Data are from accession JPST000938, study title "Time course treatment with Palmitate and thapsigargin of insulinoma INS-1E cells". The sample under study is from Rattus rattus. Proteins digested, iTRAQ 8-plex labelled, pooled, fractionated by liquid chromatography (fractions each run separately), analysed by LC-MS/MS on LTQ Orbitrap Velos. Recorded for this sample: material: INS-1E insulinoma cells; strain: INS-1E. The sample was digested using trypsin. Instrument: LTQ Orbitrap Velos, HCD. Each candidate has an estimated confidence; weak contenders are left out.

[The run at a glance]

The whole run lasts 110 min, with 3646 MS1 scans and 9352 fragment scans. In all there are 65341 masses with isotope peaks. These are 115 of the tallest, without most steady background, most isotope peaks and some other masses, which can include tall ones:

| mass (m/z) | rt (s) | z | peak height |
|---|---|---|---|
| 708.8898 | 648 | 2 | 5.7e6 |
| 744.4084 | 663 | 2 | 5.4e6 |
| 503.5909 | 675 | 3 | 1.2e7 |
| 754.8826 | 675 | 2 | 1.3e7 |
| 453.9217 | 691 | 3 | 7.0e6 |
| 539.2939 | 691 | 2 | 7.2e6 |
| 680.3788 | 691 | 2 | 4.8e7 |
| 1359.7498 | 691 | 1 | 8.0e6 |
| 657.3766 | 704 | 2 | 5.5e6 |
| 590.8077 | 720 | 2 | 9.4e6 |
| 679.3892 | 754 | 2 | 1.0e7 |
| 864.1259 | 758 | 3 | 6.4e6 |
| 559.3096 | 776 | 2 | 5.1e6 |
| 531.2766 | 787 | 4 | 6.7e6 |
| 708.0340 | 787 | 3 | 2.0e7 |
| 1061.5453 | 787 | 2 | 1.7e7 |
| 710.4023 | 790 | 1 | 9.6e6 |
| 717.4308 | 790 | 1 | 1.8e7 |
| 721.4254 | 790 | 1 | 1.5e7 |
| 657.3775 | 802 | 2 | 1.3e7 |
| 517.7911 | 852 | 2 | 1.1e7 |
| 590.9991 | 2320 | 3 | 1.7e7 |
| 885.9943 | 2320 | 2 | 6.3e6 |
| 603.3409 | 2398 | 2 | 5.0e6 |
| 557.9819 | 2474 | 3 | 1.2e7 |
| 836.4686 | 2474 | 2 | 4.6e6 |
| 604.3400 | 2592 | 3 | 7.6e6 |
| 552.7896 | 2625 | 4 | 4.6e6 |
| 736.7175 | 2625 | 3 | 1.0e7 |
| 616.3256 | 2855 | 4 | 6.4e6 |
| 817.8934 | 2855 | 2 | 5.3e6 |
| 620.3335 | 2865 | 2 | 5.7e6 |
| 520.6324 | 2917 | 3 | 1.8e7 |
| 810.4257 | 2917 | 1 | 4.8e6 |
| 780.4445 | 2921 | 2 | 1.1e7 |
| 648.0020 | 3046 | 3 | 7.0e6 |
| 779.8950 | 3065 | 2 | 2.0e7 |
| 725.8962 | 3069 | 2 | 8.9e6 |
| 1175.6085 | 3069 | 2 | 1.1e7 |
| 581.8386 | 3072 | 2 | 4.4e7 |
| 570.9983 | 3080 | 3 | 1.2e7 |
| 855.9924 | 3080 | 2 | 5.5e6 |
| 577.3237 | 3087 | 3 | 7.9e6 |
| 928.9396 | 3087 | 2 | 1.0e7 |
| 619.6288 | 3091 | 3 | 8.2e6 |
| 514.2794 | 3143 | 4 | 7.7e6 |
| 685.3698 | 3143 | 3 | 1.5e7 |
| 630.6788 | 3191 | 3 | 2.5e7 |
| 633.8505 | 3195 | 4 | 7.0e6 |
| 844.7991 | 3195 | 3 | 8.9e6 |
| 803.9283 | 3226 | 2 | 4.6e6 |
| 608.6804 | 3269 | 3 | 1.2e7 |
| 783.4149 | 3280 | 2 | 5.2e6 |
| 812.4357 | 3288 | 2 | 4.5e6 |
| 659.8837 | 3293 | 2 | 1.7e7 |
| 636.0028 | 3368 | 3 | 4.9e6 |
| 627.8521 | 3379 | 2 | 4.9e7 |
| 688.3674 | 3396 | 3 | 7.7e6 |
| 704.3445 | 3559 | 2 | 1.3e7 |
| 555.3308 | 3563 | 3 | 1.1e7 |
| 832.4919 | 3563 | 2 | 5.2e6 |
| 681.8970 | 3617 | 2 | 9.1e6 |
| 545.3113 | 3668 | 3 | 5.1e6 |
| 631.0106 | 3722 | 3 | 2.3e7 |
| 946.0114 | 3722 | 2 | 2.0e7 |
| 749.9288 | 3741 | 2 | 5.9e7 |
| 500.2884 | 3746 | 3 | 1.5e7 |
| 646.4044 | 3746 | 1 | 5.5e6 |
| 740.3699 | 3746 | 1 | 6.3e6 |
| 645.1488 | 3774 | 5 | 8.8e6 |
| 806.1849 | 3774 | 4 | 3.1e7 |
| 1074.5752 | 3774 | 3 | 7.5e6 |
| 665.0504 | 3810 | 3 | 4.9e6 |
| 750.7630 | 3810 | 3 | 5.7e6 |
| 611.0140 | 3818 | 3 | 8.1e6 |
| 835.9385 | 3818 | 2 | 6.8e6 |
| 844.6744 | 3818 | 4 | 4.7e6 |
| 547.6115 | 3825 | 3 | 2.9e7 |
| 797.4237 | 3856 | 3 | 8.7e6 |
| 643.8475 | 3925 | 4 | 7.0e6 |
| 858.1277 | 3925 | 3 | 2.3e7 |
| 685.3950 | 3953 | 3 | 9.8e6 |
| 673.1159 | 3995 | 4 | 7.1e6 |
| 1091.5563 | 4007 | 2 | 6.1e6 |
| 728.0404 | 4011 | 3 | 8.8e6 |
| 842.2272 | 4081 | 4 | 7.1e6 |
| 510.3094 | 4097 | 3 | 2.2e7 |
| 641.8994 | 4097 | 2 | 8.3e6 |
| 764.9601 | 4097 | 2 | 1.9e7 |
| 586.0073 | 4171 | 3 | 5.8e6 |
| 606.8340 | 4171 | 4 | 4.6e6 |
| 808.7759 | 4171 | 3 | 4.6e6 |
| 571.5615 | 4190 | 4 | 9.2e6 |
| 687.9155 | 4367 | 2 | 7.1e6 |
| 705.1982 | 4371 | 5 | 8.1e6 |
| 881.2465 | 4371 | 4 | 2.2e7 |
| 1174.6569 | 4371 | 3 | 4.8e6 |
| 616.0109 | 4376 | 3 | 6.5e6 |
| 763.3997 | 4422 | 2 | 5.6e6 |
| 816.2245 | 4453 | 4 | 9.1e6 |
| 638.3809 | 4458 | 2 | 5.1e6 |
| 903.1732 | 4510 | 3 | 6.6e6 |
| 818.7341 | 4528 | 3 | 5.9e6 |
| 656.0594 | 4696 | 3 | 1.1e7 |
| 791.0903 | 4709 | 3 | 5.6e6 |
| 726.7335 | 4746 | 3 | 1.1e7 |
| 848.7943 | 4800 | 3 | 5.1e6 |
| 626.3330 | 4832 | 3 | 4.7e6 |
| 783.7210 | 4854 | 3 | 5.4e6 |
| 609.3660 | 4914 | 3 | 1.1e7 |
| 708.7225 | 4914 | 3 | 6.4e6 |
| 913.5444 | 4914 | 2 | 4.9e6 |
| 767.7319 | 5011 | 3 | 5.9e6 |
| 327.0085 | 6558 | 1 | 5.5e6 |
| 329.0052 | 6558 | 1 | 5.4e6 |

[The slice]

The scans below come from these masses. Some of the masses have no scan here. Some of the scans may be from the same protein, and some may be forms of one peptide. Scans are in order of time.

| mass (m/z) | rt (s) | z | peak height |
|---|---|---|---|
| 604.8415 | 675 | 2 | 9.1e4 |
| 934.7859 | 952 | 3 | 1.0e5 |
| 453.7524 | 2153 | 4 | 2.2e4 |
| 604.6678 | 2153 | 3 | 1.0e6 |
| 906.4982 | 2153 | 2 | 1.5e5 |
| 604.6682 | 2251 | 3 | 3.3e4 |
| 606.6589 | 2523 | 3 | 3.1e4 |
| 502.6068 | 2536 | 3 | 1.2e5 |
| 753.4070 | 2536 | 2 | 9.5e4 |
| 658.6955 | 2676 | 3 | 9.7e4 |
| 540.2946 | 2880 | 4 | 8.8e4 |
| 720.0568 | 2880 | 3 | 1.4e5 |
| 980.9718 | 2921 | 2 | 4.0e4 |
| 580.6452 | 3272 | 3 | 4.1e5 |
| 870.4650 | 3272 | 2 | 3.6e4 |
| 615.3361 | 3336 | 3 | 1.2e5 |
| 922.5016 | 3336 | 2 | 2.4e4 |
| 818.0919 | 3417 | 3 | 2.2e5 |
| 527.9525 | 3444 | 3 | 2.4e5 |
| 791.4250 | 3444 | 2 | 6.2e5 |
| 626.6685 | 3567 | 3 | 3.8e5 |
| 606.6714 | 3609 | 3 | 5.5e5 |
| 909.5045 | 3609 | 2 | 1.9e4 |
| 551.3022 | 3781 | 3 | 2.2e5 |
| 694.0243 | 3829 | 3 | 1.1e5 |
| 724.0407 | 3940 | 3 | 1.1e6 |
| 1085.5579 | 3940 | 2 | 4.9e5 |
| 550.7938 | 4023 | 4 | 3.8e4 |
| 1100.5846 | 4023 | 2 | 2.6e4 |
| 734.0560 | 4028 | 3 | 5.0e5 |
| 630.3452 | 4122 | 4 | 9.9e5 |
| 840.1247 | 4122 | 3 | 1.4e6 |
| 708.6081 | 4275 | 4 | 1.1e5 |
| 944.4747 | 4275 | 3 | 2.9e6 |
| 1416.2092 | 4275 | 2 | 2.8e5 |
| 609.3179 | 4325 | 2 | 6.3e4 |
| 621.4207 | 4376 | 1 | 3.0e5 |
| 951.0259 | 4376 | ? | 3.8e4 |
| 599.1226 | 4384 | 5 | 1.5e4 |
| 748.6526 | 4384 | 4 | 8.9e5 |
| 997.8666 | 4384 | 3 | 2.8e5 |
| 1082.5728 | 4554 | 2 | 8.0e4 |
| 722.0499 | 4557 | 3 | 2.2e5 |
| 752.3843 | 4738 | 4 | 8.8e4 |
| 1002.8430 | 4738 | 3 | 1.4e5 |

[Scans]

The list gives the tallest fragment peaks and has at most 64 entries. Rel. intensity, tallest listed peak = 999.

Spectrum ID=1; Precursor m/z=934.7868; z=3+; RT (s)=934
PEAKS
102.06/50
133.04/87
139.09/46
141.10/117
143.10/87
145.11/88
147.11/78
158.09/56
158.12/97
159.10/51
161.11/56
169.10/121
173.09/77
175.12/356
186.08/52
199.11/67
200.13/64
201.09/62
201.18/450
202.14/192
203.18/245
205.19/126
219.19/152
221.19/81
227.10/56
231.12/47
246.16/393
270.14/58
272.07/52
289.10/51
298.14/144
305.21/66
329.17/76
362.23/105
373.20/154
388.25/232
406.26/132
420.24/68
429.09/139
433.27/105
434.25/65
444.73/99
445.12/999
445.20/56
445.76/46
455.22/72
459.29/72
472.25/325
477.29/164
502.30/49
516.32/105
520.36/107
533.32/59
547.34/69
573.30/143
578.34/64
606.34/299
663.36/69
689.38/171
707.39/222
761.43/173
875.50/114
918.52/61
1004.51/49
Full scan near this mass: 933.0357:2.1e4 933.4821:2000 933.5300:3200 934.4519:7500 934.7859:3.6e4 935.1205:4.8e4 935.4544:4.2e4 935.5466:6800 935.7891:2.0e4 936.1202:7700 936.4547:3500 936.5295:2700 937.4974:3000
Marked peaks: 246.16 is y2; 175.12 is y1; 472.25 is y4; 606.34 is b3; 707.39 is b4; 689.38 is b4-H2O; 477.29 is b2; 298.14 is int(PAE); 573.30 is y5; 406.26 is b1; 133.04 is imm C(cam); 455.22 is y4-NH3; 459.29 is b2-H2O; 305.21 is tag ion; 578.34 is a3; 270.14 is int(TPA); 158.09 is y1-NH3; 102.06 is imm E; 1004.51 is b7
Best hit: [+304.2054]-TAETPAEC[+57.0215]QEEC[+57.0215]SK[+304.2054]TPEAR
Probability: 99%

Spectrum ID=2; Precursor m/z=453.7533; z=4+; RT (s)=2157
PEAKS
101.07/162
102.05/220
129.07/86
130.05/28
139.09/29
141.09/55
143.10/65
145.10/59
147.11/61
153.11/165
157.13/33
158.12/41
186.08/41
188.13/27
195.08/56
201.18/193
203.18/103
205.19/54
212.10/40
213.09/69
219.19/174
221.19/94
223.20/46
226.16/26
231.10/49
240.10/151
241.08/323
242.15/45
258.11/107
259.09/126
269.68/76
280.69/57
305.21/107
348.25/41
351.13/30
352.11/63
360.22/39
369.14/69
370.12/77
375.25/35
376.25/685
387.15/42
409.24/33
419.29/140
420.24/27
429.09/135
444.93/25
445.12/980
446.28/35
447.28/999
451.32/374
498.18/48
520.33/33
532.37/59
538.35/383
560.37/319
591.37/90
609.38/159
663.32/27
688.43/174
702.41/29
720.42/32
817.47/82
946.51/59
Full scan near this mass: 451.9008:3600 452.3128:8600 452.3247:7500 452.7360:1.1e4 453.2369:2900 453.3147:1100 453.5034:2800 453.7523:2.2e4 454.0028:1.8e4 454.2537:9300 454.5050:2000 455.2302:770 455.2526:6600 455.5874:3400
Marked peaks: 447.28 is b2; 376.25 is b1; 538.35 is y2; 451.32 is y1; 241.08 is int(EE-H2O); 560.37 is b3; 102.05 is imm E; 688.43 is b4; 101.07 is imm Q; 609.38 is y3; 240.10 is int(QE-H2O); 419.29 is a2; 259.09 is int(EE); 258.11 is int(QE); 305.21 is tag ion; 591.37 is y3-H2O; 817.47 is b5; 269.68 is y2^2; 369.14 is int(QEE-H2O); 946.51 is b6; 532.37 is a3; 231.10 is int(EE-CO); 242.15 is int(LQ); 387.15 is int(QEE); 348.25 is a1; 360.22 is y4-H2O^2; 520.33 is y2-H2O; 720.42 is y4-NH3; 226.16 is y1^2
Best hit: [+304.2054]-AALQEEEQASK[+304.2054]
Probability: 99%

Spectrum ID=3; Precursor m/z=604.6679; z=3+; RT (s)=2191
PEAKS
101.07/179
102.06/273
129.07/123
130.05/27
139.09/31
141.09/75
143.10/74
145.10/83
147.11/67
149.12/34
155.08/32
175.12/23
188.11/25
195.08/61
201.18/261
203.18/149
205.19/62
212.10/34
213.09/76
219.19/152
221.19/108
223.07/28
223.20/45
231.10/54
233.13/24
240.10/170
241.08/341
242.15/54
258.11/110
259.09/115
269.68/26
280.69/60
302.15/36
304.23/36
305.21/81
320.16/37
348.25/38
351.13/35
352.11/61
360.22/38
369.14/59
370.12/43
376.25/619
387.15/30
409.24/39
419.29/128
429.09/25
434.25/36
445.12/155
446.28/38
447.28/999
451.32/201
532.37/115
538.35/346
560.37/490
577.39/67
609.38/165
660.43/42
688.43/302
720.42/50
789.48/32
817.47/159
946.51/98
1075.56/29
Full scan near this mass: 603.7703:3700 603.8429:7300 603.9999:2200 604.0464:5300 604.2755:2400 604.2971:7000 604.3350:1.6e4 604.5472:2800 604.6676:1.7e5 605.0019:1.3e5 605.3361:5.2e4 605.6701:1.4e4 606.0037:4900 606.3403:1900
Same neutral mass as scan 2, at another charge. The peaks in common include that scan's b3, b4, b5, b6, y1, y2, y2^2 and y3.
Marked peaks: 447.28 is b2; 376.25 is b1; 560.37 is b3; 538.35 is y2; 241.08 is int(EE-H2O); 688.43 is b4; 102.06 is imm E; 451.32 is y1; 101.07 is imm Q; 240.10 is int(QE-H2O); 609.38 is y3; 817.47 is b5; 419.29 is a2; 259.09 is int(EE); 532.37 is a3; 258.11 is int(QE); 946.51 is b6; 305.21 is tag ion; 369.14 is int(QEE-H2O); 231.10 is int(EE-CO); 242.15 is int(LQ); 720.42 is y4-NH3; 660.43 is a4; 360.22 is y4-H2O^2; 348.25 is a1; 789.48 is a5; 387.15 is int(QEE); 1075.56 is b7; 269.68 is y2^2
Best hit: [+304.2054]-AALQEEEQASK[+304.2054]
Probability: 99%

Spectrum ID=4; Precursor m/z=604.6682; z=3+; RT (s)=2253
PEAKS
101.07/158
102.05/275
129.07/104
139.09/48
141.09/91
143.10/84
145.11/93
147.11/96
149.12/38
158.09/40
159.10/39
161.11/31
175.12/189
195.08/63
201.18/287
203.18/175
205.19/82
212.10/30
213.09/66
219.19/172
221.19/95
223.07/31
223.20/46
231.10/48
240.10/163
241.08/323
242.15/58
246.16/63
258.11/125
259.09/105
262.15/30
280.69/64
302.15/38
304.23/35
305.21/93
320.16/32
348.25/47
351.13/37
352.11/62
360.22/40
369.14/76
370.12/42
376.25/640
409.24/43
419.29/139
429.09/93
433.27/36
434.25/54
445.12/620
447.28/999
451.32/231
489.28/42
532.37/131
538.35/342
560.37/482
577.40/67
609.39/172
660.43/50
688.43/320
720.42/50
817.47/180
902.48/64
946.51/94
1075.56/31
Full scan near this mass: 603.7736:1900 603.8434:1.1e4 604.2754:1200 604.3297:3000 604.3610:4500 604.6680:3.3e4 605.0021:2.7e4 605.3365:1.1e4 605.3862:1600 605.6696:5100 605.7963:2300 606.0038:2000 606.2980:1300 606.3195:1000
Same precursor as scan 3. The peaks in common include scan 3's b3, b4, b5, b6, b7, y1, y2 and y3.
Marked peaks: 447.28 is b2; 376.25 is b1; 560.37 is b3; 538.35 is y2; 241.08 is int(EE-H2O); 688.43 is b4; 102.05 is imm E; 451.32 is y1; 817.47 is b5; 609.39 is y3; 240.10 is int(QE-H2O); 101.07 is imm Q; 419.29 is a2; 532.37 is a3; 258.11 is int(QE); 259.09 is int(EE); 946.51 is b6; 305.21 is tag ion; 242.15 is int(LQ); 720.42 is y4-NH3; 660.43 is a4; 231.10 is int(EE-CO); 348.25 is a1; 360.22 is y4-H2O^2; 1075.56 is b7
Best hit: [+304.2054]-AALQEEEQASK[+304.2054]
Probability: 99%

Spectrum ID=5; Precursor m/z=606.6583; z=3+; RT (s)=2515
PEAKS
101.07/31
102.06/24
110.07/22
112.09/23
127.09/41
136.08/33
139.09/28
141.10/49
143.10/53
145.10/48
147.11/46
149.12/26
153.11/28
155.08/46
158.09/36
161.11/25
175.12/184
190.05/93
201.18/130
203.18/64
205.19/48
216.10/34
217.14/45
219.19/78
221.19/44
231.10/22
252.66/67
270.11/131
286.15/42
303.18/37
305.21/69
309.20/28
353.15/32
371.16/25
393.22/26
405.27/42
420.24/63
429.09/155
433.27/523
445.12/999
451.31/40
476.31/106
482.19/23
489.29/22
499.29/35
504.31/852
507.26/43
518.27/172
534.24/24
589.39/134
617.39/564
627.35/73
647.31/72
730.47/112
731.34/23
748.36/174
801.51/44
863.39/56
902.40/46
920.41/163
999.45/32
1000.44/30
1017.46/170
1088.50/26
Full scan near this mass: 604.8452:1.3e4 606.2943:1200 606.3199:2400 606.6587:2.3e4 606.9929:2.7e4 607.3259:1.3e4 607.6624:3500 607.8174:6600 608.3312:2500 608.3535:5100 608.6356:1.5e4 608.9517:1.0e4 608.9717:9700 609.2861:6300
Marked peaks: 504.31 is b2; 617.39 is b3; 433.27 is b1; 175.12 is y1; 748.36 is y6; 518.27 is y4; 1017.46 is y9; 920.41 is y8; 589.39 is a3; 270.11 is int(PGD); 730.47 is b4; 476.31 is a2; 647.31 is y5; 305.21 is tag ion; 863.39 is y7; 902.40 is y8-H2O; 155.08 is int(PG); 801.51 is b5; 405.27 is a1; 286.15 is y2-NH3; 127.09 is int(PG-CO); 303.18 is y2; 158.09 is y1-NH3; 216.10 is int(SQ); 999.45 is y9-H2O; 101.07 is imm Q; 1000.44 is y9-NH3; 1088.50 is y10; 371.16 is int(PGDT); 102.06 is imm E; 731.34 is y6-NH3; 112.09 is imm R-NH3; 231.10 is int(TE)
Best hit: [+304.2054]-QALIAPGDTESQQR
Probability: 99%

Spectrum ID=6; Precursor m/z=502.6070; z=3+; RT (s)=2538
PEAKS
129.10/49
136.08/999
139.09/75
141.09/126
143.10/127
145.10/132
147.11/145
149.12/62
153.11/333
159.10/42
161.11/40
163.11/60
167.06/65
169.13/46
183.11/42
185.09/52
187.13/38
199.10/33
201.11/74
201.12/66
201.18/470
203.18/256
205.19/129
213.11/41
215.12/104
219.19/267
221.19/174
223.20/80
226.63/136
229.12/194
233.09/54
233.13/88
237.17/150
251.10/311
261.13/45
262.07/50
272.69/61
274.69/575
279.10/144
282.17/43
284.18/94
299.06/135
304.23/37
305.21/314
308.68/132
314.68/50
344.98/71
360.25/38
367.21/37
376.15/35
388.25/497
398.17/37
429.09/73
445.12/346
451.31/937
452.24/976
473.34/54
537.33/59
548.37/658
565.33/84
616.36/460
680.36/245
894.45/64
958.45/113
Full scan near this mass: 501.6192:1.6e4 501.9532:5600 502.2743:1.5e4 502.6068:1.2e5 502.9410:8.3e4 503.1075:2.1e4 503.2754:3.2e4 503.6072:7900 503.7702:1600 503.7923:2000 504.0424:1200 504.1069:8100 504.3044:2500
Marked peaks: 136.08 is imm Y; 452.24 is b1; 451.31 is y1; 548.37 is y2; 274.69 is y2^2; 616.36 is b3-CH4SO; 305.21 is tag ion; 251.10 is int(DY-CO); 680.36 is b3; 229.12 is int(LD); 279.10 is int(DY); 958.45 is b5; 565.33 is b2; 201.12 is int(LD-CO); 894.45 is b5-CH4SO; 537.33 is a2; 376.15 is int(YDP)
Best hit: [+304.2054]-M[+15.9949]LDYDPK[+304.2054]
Probability: 99%

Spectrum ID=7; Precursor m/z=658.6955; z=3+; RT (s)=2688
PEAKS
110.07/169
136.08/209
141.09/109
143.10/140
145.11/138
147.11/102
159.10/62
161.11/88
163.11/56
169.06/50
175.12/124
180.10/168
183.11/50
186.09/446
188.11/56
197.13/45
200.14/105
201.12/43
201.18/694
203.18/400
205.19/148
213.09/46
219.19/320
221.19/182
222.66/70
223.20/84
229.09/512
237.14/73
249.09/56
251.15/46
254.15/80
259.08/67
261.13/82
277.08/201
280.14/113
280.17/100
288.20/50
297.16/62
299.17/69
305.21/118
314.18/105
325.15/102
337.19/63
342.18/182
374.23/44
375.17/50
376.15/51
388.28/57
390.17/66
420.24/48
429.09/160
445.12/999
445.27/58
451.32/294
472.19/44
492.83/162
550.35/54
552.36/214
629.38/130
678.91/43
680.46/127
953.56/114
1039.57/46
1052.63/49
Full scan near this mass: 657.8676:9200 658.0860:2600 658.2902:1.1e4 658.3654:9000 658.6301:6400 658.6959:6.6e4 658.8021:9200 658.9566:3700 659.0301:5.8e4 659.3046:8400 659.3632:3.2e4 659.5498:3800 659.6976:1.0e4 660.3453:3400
Marked peaks: 451.32 is y1; 552.36 is y2; 305.21 is tag ion
Best hit: [+304.2054]-TSSPEESIRMTK[+304.2054]
Probability: 60%

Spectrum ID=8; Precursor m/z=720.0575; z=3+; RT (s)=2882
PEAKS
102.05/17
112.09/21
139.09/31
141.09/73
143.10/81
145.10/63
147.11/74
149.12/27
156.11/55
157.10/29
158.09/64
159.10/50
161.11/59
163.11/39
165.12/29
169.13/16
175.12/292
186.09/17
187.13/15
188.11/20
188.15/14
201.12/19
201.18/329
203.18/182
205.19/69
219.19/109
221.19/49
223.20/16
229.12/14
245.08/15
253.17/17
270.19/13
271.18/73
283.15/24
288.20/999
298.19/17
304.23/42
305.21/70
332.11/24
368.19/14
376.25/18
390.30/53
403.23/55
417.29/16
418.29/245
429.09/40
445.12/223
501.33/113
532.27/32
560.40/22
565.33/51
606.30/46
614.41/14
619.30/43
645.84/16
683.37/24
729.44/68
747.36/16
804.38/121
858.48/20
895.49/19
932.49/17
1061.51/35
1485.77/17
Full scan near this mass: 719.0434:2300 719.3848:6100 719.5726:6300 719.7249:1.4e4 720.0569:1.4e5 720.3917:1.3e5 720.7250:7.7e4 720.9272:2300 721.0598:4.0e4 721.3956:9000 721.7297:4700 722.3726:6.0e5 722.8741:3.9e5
Marked peaks: 288.20 is y2; 175.12 is y1; 418.29 is b1; 804.38 is y7; 501.33 is b2-CH4SO; 271.18 is y2-NH3; 305.21 is tag ion; 729.44 is b4-CH4SO; 158.09 is y1-NH3; 403.23 is y3; 390.30 is a1; 565.33 is b2; 619.30 is y5; 532.27 is y4; 332.11 is int(SED); 683.37 is y9^2; 112.09 is imm R-NH3; 858.48 is b5-CH4SO; 201.12 is int(ID-CO); 102.05 is imm E; 186.09 is int(GQ); 747.36 is y6; 245.08 is int(DE); 614.41 is b3-CH4SO; 229.12 is int(ID); 270.19 is y2-H2O
Best hit: [+304.2054]-LM[+15.9949]IDEK[+304.2054]GQSEDLR
Probability: 99%

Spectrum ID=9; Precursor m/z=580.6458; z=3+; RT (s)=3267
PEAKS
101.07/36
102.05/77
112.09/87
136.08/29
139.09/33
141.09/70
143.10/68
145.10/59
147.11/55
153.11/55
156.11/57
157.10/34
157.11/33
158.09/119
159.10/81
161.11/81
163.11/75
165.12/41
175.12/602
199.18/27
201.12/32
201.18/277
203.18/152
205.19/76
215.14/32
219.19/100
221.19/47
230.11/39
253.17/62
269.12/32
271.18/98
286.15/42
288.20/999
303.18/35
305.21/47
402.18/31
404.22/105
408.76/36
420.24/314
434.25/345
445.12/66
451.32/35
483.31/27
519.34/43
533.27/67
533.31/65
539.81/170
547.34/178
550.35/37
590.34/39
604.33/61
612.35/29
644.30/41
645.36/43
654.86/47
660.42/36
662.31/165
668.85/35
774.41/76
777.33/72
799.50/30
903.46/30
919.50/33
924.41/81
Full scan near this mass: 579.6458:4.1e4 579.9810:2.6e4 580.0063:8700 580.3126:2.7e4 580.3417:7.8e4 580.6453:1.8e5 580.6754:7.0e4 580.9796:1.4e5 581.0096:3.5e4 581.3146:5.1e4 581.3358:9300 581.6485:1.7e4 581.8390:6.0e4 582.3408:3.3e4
Marked peaks: 175.12 is y1; 434.25 is b1; 547.34 is b2; 539.81 is b6^2; 662.31 is y5; 158.09 is y1-NH3; 404.22 is y3; 112.09 is imm R-NH3; 924.41 is y7; 102.05 is imm E; 774.41 is b10-H2O^2; 777.33 is y6; 533.27 is y4; 604.33 is b7^2; 305.21 is tag ion; 519.34 is a2; 286.15 is y2-NH3; 644.30 is y5-H2O; 408.76 is b4^2; 101.07 is imm Q; 660.42 is b3; 303.18 is y2; 668.85 is b8^2; 157.11 is y1-H2O; 799.50 is b4-NH3
Best hit: [+304.2054]-ELIRFDEETQR
Probability: 99%

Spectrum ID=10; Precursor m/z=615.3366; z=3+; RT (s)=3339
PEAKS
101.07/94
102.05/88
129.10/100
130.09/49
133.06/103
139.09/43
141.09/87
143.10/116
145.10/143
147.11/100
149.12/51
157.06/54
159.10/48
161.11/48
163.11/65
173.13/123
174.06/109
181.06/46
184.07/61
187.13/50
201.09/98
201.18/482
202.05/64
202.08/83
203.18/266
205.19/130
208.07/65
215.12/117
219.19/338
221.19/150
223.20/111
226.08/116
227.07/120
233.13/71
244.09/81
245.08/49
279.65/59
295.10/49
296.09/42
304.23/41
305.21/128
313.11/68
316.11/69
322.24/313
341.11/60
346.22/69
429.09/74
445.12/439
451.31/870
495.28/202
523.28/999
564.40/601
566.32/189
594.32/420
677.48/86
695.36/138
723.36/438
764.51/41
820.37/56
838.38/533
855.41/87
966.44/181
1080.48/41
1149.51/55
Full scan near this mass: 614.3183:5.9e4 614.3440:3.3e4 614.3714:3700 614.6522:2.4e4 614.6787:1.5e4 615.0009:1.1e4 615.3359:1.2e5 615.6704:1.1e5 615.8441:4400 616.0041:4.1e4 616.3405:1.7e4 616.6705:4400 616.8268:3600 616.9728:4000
Marked peaks: 523.28 is b1; 451.31 is y1; 564.40 is y2; 838.38 is b4; 723.36 is b3; 594.32 is b2; 495.28 is a1; 566.32 is a2; 966.44 is b5; 695.36 is a3; 305.21 is tag ion; 227.07 is int(ED-H2O); 201.09 is int(AE); 101.07 is imm Q; 102.05 is imm E; 677.48 is y3; 202.08 is int(NS); 244.09 is int(DQ); 316.11 is int(AED); 184.07 is int(NS-H2O); 820.37 is b4-H2O; 1149.51 is b7-H2O; 245.08 is int(ED); 1080.48 is b6; 764.51 is y4
Best hit: [+304.2054]-W[+31.9898]AEDQNSLLK[+304.2054]
Probability: 90%

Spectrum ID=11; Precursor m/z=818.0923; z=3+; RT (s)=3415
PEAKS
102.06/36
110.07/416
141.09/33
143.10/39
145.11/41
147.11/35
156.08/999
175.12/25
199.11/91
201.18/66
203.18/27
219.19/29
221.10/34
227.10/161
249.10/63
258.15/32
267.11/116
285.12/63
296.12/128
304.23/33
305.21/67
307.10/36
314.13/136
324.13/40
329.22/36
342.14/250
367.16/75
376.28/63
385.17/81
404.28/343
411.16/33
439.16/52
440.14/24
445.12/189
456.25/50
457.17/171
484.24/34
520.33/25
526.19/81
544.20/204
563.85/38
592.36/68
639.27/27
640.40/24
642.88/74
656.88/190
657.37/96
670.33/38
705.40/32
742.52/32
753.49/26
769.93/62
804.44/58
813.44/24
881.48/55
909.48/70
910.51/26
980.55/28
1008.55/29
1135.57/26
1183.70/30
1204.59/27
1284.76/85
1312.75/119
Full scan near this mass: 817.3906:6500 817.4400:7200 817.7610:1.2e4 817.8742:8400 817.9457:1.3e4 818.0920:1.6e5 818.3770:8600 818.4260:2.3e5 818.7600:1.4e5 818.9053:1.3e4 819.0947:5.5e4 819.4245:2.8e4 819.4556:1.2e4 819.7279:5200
Marked peaks: 156.08 is y1; 110.07 is imm H; 404.28 is b1; 342.14 is y3; 544.20 is y5; 656.88 is b10^2; 457.17 is y4; 227.10 is int(EP); 314.13 is int(PES); 296.12 is int(PES-H2O); 1312.75 is b10; 267.11 is y2-H2O; 199.11 is int(EP-CO); 1284.76 is a10; 385.17 is int(PESA); 526.19 is y5-H2O; 592.36 is b9^2; 305.21 is tag ion; 285.12 is y2; 376.28 is a1; 769.93 is b12^2; 804.44 is b13-H2O^2; 439.16 is y4-H2O; 324.13 is y3-H2O; 563.85 is b8^2; 102.06 is imm E; 329.22 is b3^2; 484.24 is int(PESAV); 258.15 is int(SAV); 705.40 is b11^2; 1183.70 is b9; 639.27 is y6-H2O; 753.49 is b4-NH3; 520.33 is b7^2; 813.44 is b13^2; 440.14 is y4-NH3; 640.40 is b3-NH3
Best hit: [+304.2054]-VPRLPATSGEPESAVISN[+0.9840]GEH
Probability: 90%

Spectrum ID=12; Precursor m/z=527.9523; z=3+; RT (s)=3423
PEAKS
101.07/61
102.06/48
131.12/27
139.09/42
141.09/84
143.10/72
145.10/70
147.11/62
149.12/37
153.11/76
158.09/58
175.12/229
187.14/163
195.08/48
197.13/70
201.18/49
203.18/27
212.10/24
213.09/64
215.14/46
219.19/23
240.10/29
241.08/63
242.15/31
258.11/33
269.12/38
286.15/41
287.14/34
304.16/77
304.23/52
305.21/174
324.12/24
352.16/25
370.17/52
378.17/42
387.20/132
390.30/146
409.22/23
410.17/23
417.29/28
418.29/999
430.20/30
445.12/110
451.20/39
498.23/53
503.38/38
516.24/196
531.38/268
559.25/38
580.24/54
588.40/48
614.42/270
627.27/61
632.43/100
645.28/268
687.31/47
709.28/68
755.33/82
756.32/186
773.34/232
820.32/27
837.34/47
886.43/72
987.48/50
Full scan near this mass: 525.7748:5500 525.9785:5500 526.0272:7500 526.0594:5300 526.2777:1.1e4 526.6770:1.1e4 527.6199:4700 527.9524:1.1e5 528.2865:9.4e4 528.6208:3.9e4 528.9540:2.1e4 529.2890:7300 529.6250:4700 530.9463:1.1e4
Marked peaks: 418.29 is b1; 614.42 is b3-H2O; 531.38 is b2; 645.28 is y5-CH4SO; 773.34 is y6-CH4SO; 175.12 is y1; 516.24 is y4-CH4SO; 305.21 is tag ion; 187.14 is int(IT-CO); 390.30 is a1; 387.20 is y3-CH4SO; 632.43 is b3; 304.16 is y2; 886.43 is y7-CH4SO; 197.13 is int(IT-H2O); 709.28 is y5; 101.07 is imm Q; 158.09 is y1-NH3; 580.24 is y4; 987.48 is y8-CH4SO; 102.06 is imm E; 837.34 is y6; 215.14 is int(IT); 286.15 is y2-H2O; 451.20 is y3; 503.38 is a2; 287.14 is y2-NH3; 258.11 is int(QE); 242.15 is int(LQ); 240.10 is int(QE-H2O); 820.32 is y6-NH3; 410.17 is y6-H2O^2
Best hit: [+304.2054]-IITLQEEM[+15.9949]ER
Probability: 99%

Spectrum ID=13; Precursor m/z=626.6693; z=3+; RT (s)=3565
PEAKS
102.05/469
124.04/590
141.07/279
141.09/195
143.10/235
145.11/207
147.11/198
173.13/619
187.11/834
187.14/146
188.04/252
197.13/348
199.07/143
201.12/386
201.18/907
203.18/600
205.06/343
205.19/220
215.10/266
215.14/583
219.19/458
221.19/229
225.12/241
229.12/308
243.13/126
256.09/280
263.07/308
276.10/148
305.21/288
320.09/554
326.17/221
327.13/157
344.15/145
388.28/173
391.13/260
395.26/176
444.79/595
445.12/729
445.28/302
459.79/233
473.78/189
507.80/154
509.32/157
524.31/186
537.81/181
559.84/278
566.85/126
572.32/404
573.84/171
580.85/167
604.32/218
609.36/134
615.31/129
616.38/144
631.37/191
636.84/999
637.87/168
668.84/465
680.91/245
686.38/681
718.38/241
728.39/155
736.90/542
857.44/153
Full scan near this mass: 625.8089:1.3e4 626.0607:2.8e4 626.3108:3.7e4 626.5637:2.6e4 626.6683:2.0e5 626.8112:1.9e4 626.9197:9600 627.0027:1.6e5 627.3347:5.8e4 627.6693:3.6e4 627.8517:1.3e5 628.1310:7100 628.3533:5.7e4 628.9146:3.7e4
Marked peaks: -
Best hit: no reliable match

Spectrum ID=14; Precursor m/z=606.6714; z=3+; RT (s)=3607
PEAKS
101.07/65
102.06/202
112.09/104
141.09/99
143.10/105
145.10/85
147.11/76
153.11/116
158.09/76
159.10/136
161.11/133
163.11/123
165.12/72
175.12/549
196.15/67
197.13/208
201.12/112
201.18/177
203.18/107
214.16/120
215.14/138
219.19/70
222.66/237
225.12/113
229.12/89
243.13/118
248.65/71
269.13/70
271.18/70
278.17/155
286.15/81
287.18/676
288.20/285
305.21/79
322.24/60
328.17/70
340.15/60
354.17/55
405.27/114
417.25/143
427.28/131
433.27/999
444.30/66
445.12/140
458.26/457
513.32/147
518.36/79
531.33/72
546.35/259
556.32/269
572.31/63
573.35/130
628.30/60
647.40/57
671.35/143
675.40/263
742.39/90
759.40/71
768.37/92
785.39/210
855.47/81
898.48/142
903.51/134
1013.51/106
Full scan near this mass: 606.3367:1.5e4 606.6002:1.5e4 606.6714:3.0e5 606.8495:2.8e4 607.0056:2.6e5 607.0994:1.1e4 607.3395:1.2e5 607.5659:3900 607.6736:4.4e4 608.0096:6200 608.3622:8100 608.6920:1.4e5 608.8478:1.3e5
Marked peaks: 433.27 is b1; 287.18 is y4^2; 175.12 is y1; 458.26 is y7^2; 288.20 is y2; 556.32 is y4-NH3; 675.40 is b3; 546.35 is b2; 222.66 is y3^2; 785.39 is y6-NH3; 102.06 is imm E; 278.17 is y4-H2O^2; 671.35 is y5-NH3; 898.48 is y7-NH3; 215.14 is int(LE-CO); 903.51 is b5; 427.28 is y3-NH3; 573.35 is y4; 243.13 is int(LE); 405.27 is a1; 225.12 is int(LE-H2O); 201.12 is int(LD-CO); 1013.51 is y8-NH3; 112.09 is imm R-NH3; 229.12 is int(LD); 286.15 is int(ER); 518.36 is a2; 305.21 is tag ion; 158.09 is y1-NH3; 271.18 is y2-NH3; 444.30 is y3; 101.07 is imm Q; 572.31 is y9^2; 647.40 is a3
Best hit: [+304.2054]-QLELDLNDERLR
Probability: 99%

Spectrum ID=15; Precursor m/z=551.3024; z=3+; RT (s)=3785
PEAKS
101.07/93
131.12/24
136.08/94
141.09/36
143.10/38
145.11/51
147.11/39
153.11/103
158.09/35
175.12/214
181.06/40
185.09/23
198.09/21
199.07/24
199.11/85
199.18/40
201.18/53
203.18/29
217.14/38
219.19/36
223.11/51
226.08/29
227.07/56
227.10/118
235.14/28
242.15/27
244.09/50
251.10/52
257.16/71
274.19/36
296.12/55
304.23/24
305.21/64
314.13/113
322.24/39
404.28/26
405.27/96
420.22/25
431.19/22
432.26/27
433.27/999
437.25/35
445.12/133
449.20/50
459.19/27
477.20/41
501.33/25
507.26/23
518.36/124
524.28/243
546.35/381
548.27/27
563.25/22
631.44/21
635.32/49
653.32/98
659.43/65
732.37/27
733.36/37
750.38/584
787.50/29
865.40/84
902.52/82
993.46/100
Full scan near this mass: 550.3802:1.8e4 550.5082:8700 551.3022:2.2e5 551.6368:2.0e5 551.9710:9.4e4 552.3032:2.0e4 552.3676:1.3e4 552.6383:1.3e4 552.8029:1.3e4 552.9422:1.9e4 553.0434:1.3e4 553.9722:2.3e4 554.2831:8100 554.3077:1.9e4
Marked peaks: 433.27 is b1; 750.38 is y6; 546.35 is b2; 524.28 is y4; 175.12 is y1; 518.36 is a2; 227.10 is int(PE); 314.13 is int(PES); 993.46 is y8; 653.32 is y5; 405.27 is a1; 136.08 is imm Y; 101.07 is imm Q; 199.11 is int(PE-CO); 865.40 is y7; 902.52 is b5; 257.16 is y2-NH3; 659.43 is b3; 305.21 is tag ion; 296.12 is int(PES-H2O); 251.10 is int(SY); 223.11 is int(SY-CO); 244.09 is int(QD); 635.32 is y5-H2O; 477.20 is int(PESY); 733.36 is y6-NH3; 274.19 is y2; 437.25 is y3; 158.09 is y1-NH3; 787.50 is b4; 732.37 is y6-H2O; 242.15 is int(LQ); 420.22 is y3-NH3; 507.26 is y4-NH3; 631.44 is a3
Best hit: [+304.2054]-QLLQDPESYVR
Probability: 99%

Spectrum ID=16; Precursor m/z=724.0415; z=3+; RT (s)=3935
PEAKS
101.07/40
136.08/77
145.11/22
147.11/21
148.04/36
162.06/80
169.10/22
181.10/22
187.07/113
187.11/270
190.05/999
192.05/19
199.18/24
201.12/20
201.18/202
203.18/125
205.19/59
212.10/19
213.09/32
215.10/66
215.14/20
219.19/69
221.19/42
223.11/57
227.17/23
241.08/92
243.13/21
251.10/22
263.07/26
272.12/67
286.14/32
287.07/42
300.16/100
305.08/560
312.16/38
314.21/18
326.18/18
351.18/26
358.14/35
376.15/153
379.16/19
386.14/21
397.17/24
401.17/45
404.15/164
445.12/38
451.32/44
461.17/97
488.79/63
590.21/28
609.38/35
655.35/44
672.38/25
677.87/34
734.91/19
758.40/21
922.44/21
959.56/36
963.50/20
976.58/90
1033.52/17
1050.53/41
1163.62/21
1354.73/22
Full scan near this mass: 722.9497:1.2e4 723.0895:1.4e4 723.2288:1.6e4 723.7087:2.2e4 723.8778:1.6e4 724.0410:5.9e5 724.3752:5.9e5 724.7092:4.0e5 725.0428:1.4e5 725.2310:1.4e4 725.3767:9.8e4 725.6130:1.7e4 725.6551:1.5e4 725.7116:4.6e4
Marked peaks: 190.05 is b1; 305.08 is b2; 187.11 is int(DV-CO); 404.15 is b3; 376.15 is a3; 187.07 is int(GE); 300.16 is int(GEL); 461.17 is b4; 241.08 is b2-CH4SO; 976.58 is y6; 162.06 is a1; 136.08 is imm Y; 272.12 is int(DVG); 215.10 is int(DV); 488.79 is y6^2; 223.11 is int(SY-CO); 401.17 is int(DVGE); 451.32 is y1; 287.07 is b2-H2O; 101.07 is imm Q; 959.56 is y6-NH3; 609.38 is y3; 677.87 is y9^2; 286.14 is int(VGE); 590.21 is b5; 199.18 is int(LL-CO); 397.17 is b4-CH4SO; 227.17 is int(LL); 251.10 is int(SY); 1354.73 is y9; 243.13 is int(EL); 386.14 is b3-H2O; 201.12 is int(LS); 215.14 is int(EL-CO); 379.16 is int(SYQ); 212.10 is int(PN); 314.21 is int(LLS)
Best hit: [+42.0106]-M[+15.9949]DVGELLSYQPNRGTK[+304.2054]
Probability: 99%

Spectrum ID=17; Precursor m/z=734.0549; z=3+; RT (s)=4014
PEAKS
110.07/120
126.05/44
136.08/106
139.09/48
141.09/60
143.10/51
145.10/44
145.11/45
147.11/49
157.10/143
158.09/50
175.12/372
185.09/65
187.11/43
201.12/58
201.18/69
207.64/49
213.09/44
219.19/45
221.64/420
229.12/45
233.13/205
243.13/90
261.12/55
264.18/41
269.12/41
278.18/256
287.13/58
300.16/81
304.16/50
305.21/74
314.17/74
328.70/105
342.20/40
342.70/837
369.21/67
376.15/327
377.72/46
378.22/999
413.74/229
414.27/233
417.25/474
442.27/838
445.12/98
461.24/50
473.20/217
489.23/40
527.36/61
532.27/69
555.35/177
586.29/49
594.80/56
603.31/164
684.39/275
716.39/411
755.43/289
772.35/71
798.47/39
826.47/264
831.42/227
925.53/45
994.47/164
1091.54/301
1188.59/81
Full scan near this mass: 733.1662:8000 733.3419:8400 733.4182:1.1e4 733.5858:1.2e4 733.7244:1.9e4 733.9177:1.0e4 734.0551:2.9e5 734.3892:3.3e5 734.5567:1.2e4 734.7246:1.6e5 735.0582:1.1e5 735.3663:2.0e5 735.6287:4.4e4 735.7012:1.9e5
Marked peaks: 378.22 is b4^2; 442.27 is b1; 342.70 is b3^2; 417.25 is y3; 221.64 is b1^2; 716.39 is y6; 175.12 is y1; 376.15 is int(PYD); 1091.54 is y9; 755.43 is b4; 684.39 is b3; 826.47 is b5; 278.18 is b2^2; 414.27 is a1; 413.74 is b5^2; 831.42 is y7; 473.20 is int(PPYD); 233.13 is int(PY-CO); 555.35 is b2; 994.47 is y8; 603.31 is y5; 157.10 is int(SP-CO); 110.07 is imm H; 136.08 is imm Y; 243.13 is int(LE); 300.16 is int(DIA); 1188.59 is y10; 305.21 is tag ion; 314.17 is int(LEA); 532.27 is y4; 369.21 is b4-H2O^2; 185.09 is int(SP); 527.36 is a2; 201.12 is int(DI-CO); 287.13 is y2-NH3; 594.80 is y10^2; 261.12 is int(PY); 304.16 is y2; 158.09 is y1-NH3; 586.29 is y5-NH3; 229.12 is int(DI); 925.53 is b6; 187.11 is int(VS); 489.23 is y8-NH3^2; 798.47 is a5
Best hit: [+304.2054]-HLEAAVSPPYDIADLER
Probability: 99%

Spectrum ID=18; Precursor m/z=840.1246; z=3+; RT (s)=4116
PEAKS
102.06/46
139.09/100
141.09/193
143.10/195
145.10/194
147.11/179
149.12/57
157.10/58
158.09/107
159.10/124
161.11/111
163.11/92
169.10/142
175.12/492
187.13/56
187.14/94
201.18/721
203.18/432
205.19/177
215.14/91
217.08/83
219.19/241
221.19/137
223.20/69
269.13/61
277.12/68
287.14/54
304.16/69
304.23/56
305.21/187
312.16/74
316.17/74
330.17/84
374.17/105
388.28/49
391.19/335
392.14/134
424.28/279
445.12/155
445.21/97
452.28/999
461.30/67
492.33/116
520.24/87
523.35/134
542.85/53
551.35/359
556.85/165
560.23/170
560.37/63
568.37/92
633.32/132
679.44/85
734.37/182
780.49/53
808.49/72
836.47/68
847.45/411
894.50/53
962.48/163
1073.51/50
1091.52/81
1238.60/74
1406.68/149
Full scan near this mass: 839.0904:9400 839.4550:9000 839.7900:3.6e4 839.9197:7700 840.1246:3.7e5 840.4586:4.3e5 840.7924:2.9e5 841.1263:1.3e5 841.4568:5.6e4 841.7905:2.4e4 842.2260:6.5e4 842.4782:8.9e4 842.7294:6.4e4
Marked peaks: 452.28 is b1; 175.12 is y1; 847.45 is y7; 551.35 is b2; 391.19 is y3; 424.28 is a1; 305.21 is tag ion; 734.37 is y6; 560.23 is int(PAFED); 556.85 is b4^2; 962.48 is y8; 1406.68 is y12; 169.10 is int(PA); 392.14 is int(FED); 523.35 is a2; 633.32 is y5; 492.33 is b3^2; 158.09 is y1-NH3; 374.17 is y3-NH3; 445.21 is int(EPAF); 187.14 is int(IT-CO); 215.14 is int(IT); 520.24 is y4; 330.17 is int(DIT); 217.08 is int(ES); 1091.52 is y9; 312.16 is int(DIT-H2O); 1238.60 is y10; 316.17 is int(PAF); 304.16 is y2; 836.47 is b9^2; 277.12 is int(FE); 287.14 is y2-NH3; 1073.51 is y9-H2O; 102.06 is imm E
Best hit: [+304.2054]-FVK[+304.2054]EPAFEDITLESER
Probability: 99%

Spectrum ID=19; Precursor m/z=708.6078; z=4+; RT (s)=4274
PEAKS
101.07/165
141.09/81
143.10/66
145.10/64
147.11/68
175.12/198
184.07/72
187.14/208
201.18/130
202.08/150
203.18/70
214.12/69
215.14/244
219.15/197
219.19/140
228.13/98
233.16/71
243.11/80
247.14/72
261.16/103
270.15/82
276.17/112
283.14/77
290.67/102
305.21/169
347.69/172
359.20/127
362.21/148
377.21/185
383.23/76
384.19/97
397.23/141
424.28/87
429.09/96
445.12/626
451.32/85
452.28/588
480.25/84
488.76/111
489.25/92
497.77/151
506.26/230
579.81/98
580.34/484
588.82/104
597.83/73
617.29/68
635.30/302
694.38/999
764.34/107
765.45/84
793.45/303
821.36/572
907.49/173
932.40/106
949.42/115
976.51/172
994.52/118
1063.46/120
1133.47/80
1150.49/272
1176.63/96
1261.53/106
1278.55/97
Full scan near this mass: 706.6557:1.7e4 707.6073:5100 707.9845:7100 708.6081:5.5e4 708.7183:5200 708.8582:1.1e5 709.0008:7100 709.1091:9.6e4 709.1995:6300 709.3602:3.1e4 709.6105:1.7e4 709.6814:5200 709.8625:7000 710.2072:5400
Marked peaks: 694.38 is b3; 452.28 is b1; 821.36 is y7; 580.34 is b2; 793.45 is b4; 635.30 is y5; 1150.49 is y10; 215.14 is int(TL); 506.26 is y4; 187.14 is int(TL-CO); 175.12 is y1; 219.15 is int(FV-CO); 377.21 is y3; 907.49 is b5; 976.51 is b6-H2O; 305.21 is tag ion; 101.07 is imm Q; 202.08 is int(NS); 362.21 is int(TLF); 359.20 is y3-H2O; 1063.46 is y9; 994.52 is b6; 949.42 is y8; 276.17 is y2; 764.34 is y6; 1261.53 is y11-NH3; 932.40 is y8-NH3; 261.16 is int(LF); 228.13 is int(VQ); 1278.55 is y11; 1176.63 is b8-H2O; 424.28 is a1; 765.45 is a4; 243.11 is int(QN); 1133.47 is y10-NH3; 184.07 is int(NS-H2O); 247.14 is int(FV); 233.16 is int(LF-CO); 214.12 is int(NV); 617.29 is y5-H2O
Best hit: [+304.2054]-FQNVNSVTLFVQSNQGEEETTR
Probability: 99%

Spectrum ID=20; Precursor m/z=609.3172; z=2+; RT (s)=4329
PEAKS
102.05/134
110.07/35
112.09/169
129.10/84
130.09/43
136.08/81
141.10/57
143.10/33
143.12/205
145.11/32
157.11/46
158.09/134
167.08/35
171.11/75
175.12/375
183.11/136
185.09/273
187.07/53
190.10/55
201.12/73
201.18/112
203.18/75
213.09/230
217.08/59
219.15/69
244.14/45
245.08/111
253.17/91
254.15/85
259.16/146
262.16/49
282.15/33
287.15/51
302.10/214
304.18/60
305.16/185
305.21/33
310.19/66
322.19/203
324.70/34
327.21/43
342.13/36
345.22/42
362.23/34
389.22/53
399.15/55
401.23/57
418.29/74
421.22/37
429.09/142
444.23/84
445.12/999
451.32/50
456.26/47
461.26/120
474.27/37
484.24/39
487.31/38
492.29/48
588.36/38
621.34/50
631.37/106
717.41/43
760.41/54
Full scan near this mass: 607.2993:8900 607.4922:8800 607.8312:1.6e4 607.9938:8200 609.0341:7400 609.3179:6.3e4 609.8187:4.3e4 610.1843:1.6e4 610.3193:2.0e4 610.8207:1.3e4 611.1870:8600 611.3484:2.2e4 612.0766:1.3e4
Marked peaks: -
Best hit: unidentified

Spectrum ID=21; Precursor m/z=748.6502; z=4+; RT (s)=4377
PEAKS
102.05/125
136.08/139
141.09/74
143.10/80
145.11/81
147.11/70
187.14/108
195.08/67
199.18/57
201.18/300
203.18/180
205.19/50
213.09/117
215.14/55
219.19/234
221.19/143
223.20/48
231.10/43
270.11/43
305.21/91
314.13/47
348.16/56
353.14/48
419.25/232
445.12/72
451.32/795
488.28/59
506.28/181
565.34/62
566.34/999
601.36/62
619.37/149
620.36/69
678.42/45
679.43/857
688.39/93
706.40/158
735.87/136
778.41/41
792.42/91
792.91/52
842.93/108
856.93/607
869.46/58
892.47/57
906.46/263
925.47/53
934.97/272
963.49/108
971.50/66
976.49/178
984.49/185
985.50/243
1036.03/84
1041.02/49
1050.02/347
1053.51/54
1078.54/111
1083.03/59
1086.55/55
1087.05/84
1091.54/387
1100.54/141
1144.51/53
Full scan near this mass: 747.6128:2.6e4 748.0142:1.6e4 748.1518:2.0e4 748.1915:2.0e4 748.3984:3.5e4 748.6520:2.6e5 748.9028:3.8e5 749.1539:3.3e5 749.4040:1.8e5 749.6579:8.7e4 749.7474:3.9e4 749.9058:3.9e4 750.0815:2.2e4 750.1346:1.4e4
Marked peaks: 566.34 is y2; 679.43 is y3; 451.32 is y1; 856.93 is b12^2; 1091.54 is b17-H2O^2; 1050.02 is b16^2; 934.97 is b14^2; 906.46 is b13^2; 985.50 is b15^2; 419.25 is b1; 984.49 is b6; 506.28 is b2; 976.49 is b15-H2O^2; 706.40 is b4; 619.37 is b3; 1100.54 is b17^2; 136.08 is imm Y; 735.87 is b10^2; 102.05 is imm E; 213.09 is int(TE-H2O); 187.14 is int(TI-CO); 688.39 is b4-H2O; 305.21 is tag ion; 601.36 is b3-H2O; 488.28 is b2-H2O; 869.46 is b5; 215.14 is int(TI); 1144.51 is b7; 1041.02 is b16-H2O^2; 231.10 is int(TE)
Best hit: [+304.2054]-NSLSYDC[+57.0215]IGRLEVGTETIIDK[+304.2054]
Probability: 99%

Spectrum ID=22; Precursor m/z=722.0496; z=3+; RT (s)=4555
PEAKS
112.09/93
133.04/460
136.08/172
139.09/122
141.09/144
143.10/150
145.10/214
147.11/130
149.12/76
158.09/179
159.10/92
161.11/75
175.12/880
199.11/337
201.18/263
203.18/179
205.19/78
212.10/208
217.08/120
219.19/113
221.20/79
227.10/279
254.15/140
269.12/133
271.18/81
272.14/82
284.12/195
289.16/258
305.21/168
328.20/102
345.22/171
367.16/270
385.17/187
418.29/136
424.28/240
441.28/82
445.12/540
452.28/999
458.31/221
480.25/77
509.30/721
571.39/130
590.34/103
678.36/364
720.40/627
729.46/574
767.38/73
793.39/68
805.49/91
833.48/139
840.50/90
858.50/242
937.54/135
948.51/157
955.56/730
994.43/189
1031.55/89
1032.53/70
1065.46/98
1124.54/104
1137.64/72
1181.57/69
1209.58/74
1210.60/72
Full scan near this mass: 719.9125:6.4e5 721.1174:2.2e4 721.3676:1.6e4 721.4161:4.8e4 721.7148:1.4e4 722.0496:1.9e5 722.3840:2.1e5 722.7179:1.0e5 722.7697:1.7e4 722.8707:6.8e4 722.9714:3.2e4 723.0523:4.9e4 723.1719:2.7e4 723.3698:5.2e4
Marked peaks: 452.28 is b1; 175.12 is y1; 955.56 is y9; 509.30 is b2; 720.40 is b4; 729.46 is y7; 133.04 is imm C(cam); 199.11 is int(PE-CO); 227.10 is int(PE); 858.50 is y8; 424.28 is a1; 458.31 is y4; 212.10 is int(PN); 284.12 is int(PEG); 385.17 is int(PEGT); 158.09 is y1-NH3; 345.22 is y3; 305.21 is tag ion; 948.51 is b6; 833.48 is b5; 937.54 is y9-H2O; 269.12 is int(GPN); 571.39 is y5; 217.08 is int(DT); 328.20 is y3-NH3; 112.09 is imm R-NH3; 805.49 is a5; 840.50 is y8-H2O; 1031.55 is b7-H2O; 441.28 is y4-NH3; 271.18 is y2-NH3; 1209.58 is b8; 1210.60 is b8 isotope; 1032.53 is b7-NH3
Best hit: [+304.2054]-FGPNLDTC[+57.0215]PEGTILGLR
Probability: 99%

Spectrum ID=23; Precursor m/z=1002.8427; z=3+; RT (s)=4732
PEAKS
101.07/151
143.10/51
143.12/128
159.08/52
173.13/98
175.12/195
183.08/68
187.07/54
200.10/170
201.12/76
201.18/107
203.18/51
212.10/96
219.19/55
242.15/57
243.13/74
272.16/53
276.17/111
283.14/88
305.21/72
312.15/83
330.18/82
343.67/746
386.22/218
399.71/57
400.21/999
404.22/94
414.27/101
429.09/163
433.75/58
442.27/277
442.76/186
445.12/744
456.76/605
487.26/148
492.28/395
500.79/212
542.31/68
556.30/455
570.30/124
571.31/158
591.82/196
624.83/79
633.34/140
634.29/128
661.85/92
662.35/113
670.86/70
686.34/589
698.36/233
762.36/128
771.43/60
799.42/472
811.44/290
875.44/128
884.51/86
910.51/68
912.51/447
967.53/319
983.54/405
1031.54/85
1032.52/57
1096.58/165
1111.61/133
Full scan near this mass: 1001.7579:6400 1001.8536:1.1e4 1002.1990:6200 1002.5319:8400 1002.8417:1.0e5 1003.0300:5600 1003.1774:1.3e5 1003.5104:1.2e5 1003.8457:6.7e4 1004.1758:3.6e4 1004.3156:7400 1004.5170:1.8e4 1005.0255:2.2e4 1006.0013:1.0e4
Marked peaks: 400.21 is b4^2; 343.67 is b3^2; 456.76 is b5^2; 686.34 is b3; 799.42 is b4; 556.30 is b7^2; 912.51 is b5; 983.54 is b6; 492.28 is b6^2; 442.27 is b1; 386.22 is y3-H2O; 591.82 is b8^2; 175.12 is y1; 200.10 is int(AQ); 571.31 is b2; 101.07 is imm Q; 487.26 is y4-CH4SO; 633.34 is b9-H2O^2; 1111.61 is b7; 762.36 is y6-CH4SO; 875.44 is y7-CH4SO; 634.29 is y5-CH4SO; 662.35 is b10-H2O^2 isotope; 276.17 is y2; 414.27 is a1; 173.13 is int(SL-CO); 404.22 is y3; 661.85 is b10-H2O^2; 884.51 is a5; 1031.54 is y9-CH4SO; 201.12 is int(SL); 243.13 is int(IE); 305.21 is tag ion; 670.86 is b10^2; 771.43 is a4; 242.15 is int(LQ); 1032.52 is y9-CH4SO isotope; 187.07 is int(EG); 272.16 is int(TGI); 159.08 is int(TG)
Best hit: [+304.2054]-HEDLLAQATGIESLEGVLQM[+15.9949]M[+15.9949]QTR
Probability: 99%

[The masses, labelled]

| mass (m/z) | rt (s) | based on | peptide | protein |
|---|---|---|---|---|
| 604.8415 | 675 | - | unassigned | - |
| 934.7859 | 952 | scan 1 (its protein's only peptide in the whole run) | [+304.2054]-TAETPAEC[+57.0215]QEEC[+57.0215]SK[+304.2054]TPEAR | Tnks1bp1 (rests on one peptide) |
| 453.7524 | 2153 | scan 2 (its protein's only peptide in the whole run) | [+304.2054]-AALQEEEQASK[+304.2054] | Kif2a (rests on one peptide) |
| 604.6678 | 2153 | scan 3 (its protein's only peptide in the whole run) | [+304.2054]-AALQEEEQASK[+304.2054] | Kif2a (rests on one peptide) |
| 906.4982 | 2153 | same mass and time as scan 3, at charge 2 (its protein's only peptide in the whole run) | [+304.2054]-AALQEEEQASK[+304.2054] | Kif2a (rests on one peptide) |
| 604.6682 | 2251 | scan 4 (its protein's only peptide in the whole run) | [+304.2054]-AALQEEEQASK[+304.2054] | Kif2a (rests on one peptide) |
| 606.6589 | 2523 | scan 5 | [+304.2054]-QALIAPGDTESQQR | Tln2 |
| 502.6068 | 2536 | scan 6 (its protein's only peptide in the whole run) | [+304.2054]-M[+15.9949]LDYDPK[+304.2054] | Dyrk1a (rests on one peptide) |
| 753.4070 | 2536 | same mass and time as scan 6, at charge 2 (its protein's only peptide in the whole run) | [+304.2054]-M[+15.9949]LDYDPK[+304.2054] | Dyrk1a (rests on one peptide) |
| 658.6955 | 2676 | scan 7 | [+304.2054]-TSSPEESIRMTK[+304.2054] (uncertain) | Tln2, if the peptide is right |
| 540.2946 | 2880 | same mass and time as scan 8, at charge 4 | [+304.2054]-LM[+15.9949]IDEK[+304.2054]GQSEDLR | Limk1 |
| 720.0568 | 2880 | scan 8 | [+304.2054]-LM[+15.9949]IDEK[+304.2054]GQSEDLR | Limk1 |
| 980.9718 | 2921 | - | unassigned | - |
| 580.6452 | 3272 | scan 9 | [+304.2054]-ELIRFDEETQR | Limk1 |
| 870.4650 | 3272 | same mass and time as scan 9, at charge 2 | [+304.2054]-ELIRFDEETQR | Limk1 |
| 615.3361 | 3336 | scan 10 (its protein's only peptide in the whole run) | [+304.2054]-W[+31.9898]AEDQNSLLK[+304.2054] | Ranbp2 (rests on one peptide) |
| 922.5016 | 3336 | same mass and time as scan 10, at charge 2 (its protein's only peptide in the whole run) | [+304.2054]-W[+31.9898]AEDQNSLLK[+304.2054] | Ranbp2 (rests on one peptide) |
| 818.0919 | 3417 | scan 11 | [+304.2054]-VPRLPATSGEPESAVISN[+0.9840]GEH | Hmgcs1 |
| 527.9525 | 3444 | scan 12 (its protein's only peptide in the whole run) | [+304.2054]-IITLQEEM[+15.9949]ER | Rufy3 (rests on one peptide) |
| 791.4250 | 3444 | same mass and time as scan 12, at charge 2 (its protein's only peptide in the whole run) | [+304.2054]-IITLQEEM[+15.9949]ER | Rufy3 (rests on one peptide) |
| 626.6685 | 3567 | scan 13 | unassigned | - |
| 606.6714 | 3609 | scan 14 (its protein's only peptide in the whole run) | [+304.2054]-QLELDLNDERLR | Myo5a (rests on one peptide) |
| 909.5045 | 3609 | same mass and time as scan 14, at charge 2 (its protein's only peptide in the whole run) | [+304.2054]-QLELDLNDERLR | Myo5a (rests on one peptide) |
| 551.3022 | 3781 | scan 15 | [+304.2054]-QLLQDPESYVR | Brat1 |
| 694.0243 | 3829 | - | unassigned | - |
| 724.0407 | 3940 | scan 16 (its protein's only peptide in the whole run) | [+42.0106]-M[+15.9949]DVGELLSYQPNRGTK[+304.2054] | Ctnnbl1 (rests on one peptide) |
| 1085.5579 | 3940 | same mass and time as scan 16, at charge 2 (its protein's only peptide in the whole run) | [+42.0106]-M[+15.9949]DVGELLSYQPNRGTK[+304.2054] | Ctnnbl1 (rests on one peptide) |
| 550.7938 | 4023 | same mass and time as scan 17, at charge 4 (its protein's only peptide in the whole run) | [+304.2054]-HLEAAVSPPYDIADLER | Igtp (rests on one peptide) |
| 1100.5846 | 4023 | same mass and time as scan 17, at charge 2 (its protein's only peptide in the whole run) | [+304.2054]-HLEAAVSPPYDIADLER | Igtp (rests on one peptide) |
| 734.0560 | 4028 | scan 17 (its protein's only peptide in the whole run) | [+304.2054]-HLEAAVSPPYDIADLER | Igtp (rests on one peptide) |
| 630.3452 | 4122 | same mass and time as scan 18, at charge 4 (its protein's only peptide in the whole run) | [+304.2054]-FVK[+304.2054]EPAFEDITLESER | Prpf40a (rests on one peptide) |
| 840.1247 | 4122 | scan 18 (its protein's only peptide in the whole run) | [+304.2054]-FVK[+304.2054]EPAFEDITLESER | Prpf40a (rests on one peptide) |
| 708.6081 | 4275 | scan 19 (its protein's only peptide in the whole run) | [+304.2054]-FQNVNSVTLFVQSNQGEEETTR | Txnl1 (rests on one peptide) |
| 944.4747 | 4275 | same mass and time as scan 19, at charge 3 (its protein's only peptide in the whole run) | [+304.2054]-FQNVNSVTLFVQSNQGEEETTR | Txnl1 (rests on one peptide) |
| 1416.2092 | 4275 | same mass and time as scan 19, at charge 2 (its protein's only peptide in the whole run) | [+304.2054]-FQNVNSVTLFVQSNQGEEETTR | Txnl1 (rests on one peptide) |
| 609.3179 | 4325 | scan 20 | unassigned | - |
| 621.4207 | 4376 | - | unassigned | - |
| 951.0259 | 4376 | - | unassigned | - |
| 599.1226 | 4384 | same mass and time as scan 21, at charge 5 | [+304.2054]-NSLSYDC[+57.0215]IGRLEVGTETIIDK[+304.2054] | Hmgcs1 |
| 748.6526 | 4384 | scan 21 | [+304.2054]-NSLSYDC[+57.0215]IGRLEVGTETIIDK[+304.2054] | Hmgcs1 |
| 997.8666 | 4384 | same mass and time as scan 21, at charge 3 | [+304.2054]-NSLSYDC[+57.0215]IGRLEVGTETIIDK[+304.2054] | Hmgcs1 |
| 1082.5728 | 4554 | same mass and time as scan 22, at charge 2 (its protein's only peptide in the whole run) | [+304.2054]-FGPNLDTC[+57.0215]PEGTILGLR | Neurl4 (rests on one peptide) |
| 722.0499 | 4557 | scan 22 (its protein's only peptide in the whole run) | [+304.2054]-FGPNLDTC[+57.0215]PEGTILGLR | Neurl4 (rests on one peptide) |
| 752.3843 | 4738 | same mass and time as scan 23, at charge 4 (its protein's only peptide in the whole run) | [+304.2054]-HEDLLAQATGIESLEGVLQM[+15.9949]M[+15.9949]QTR | Cog5 (rests on one peptide) |
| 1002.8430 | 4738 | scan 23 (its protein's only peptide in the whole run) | [+304.2054]-HEDLLAQATGIESLEGVLQM[+15.9949]M[+15.9949]QTR | Cog5 (rests on one peptide) |

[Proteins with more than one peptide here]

- Scans 8 and 9: 2 peptides of LIM domain kinase 1 (Limk1, P53669, Rattus norvegicus). These scans cover residues 369-379 and 484-496 of its 647 residues.
- Scans 11 and 21: 2 peptides of Hydroxymethylglutaryl-CoA synthase, cytoplasmic (Hmgcs1, P17425, Rattus norvegicus). These scans cover residues 80-100 and 500-520 of its 520 residues.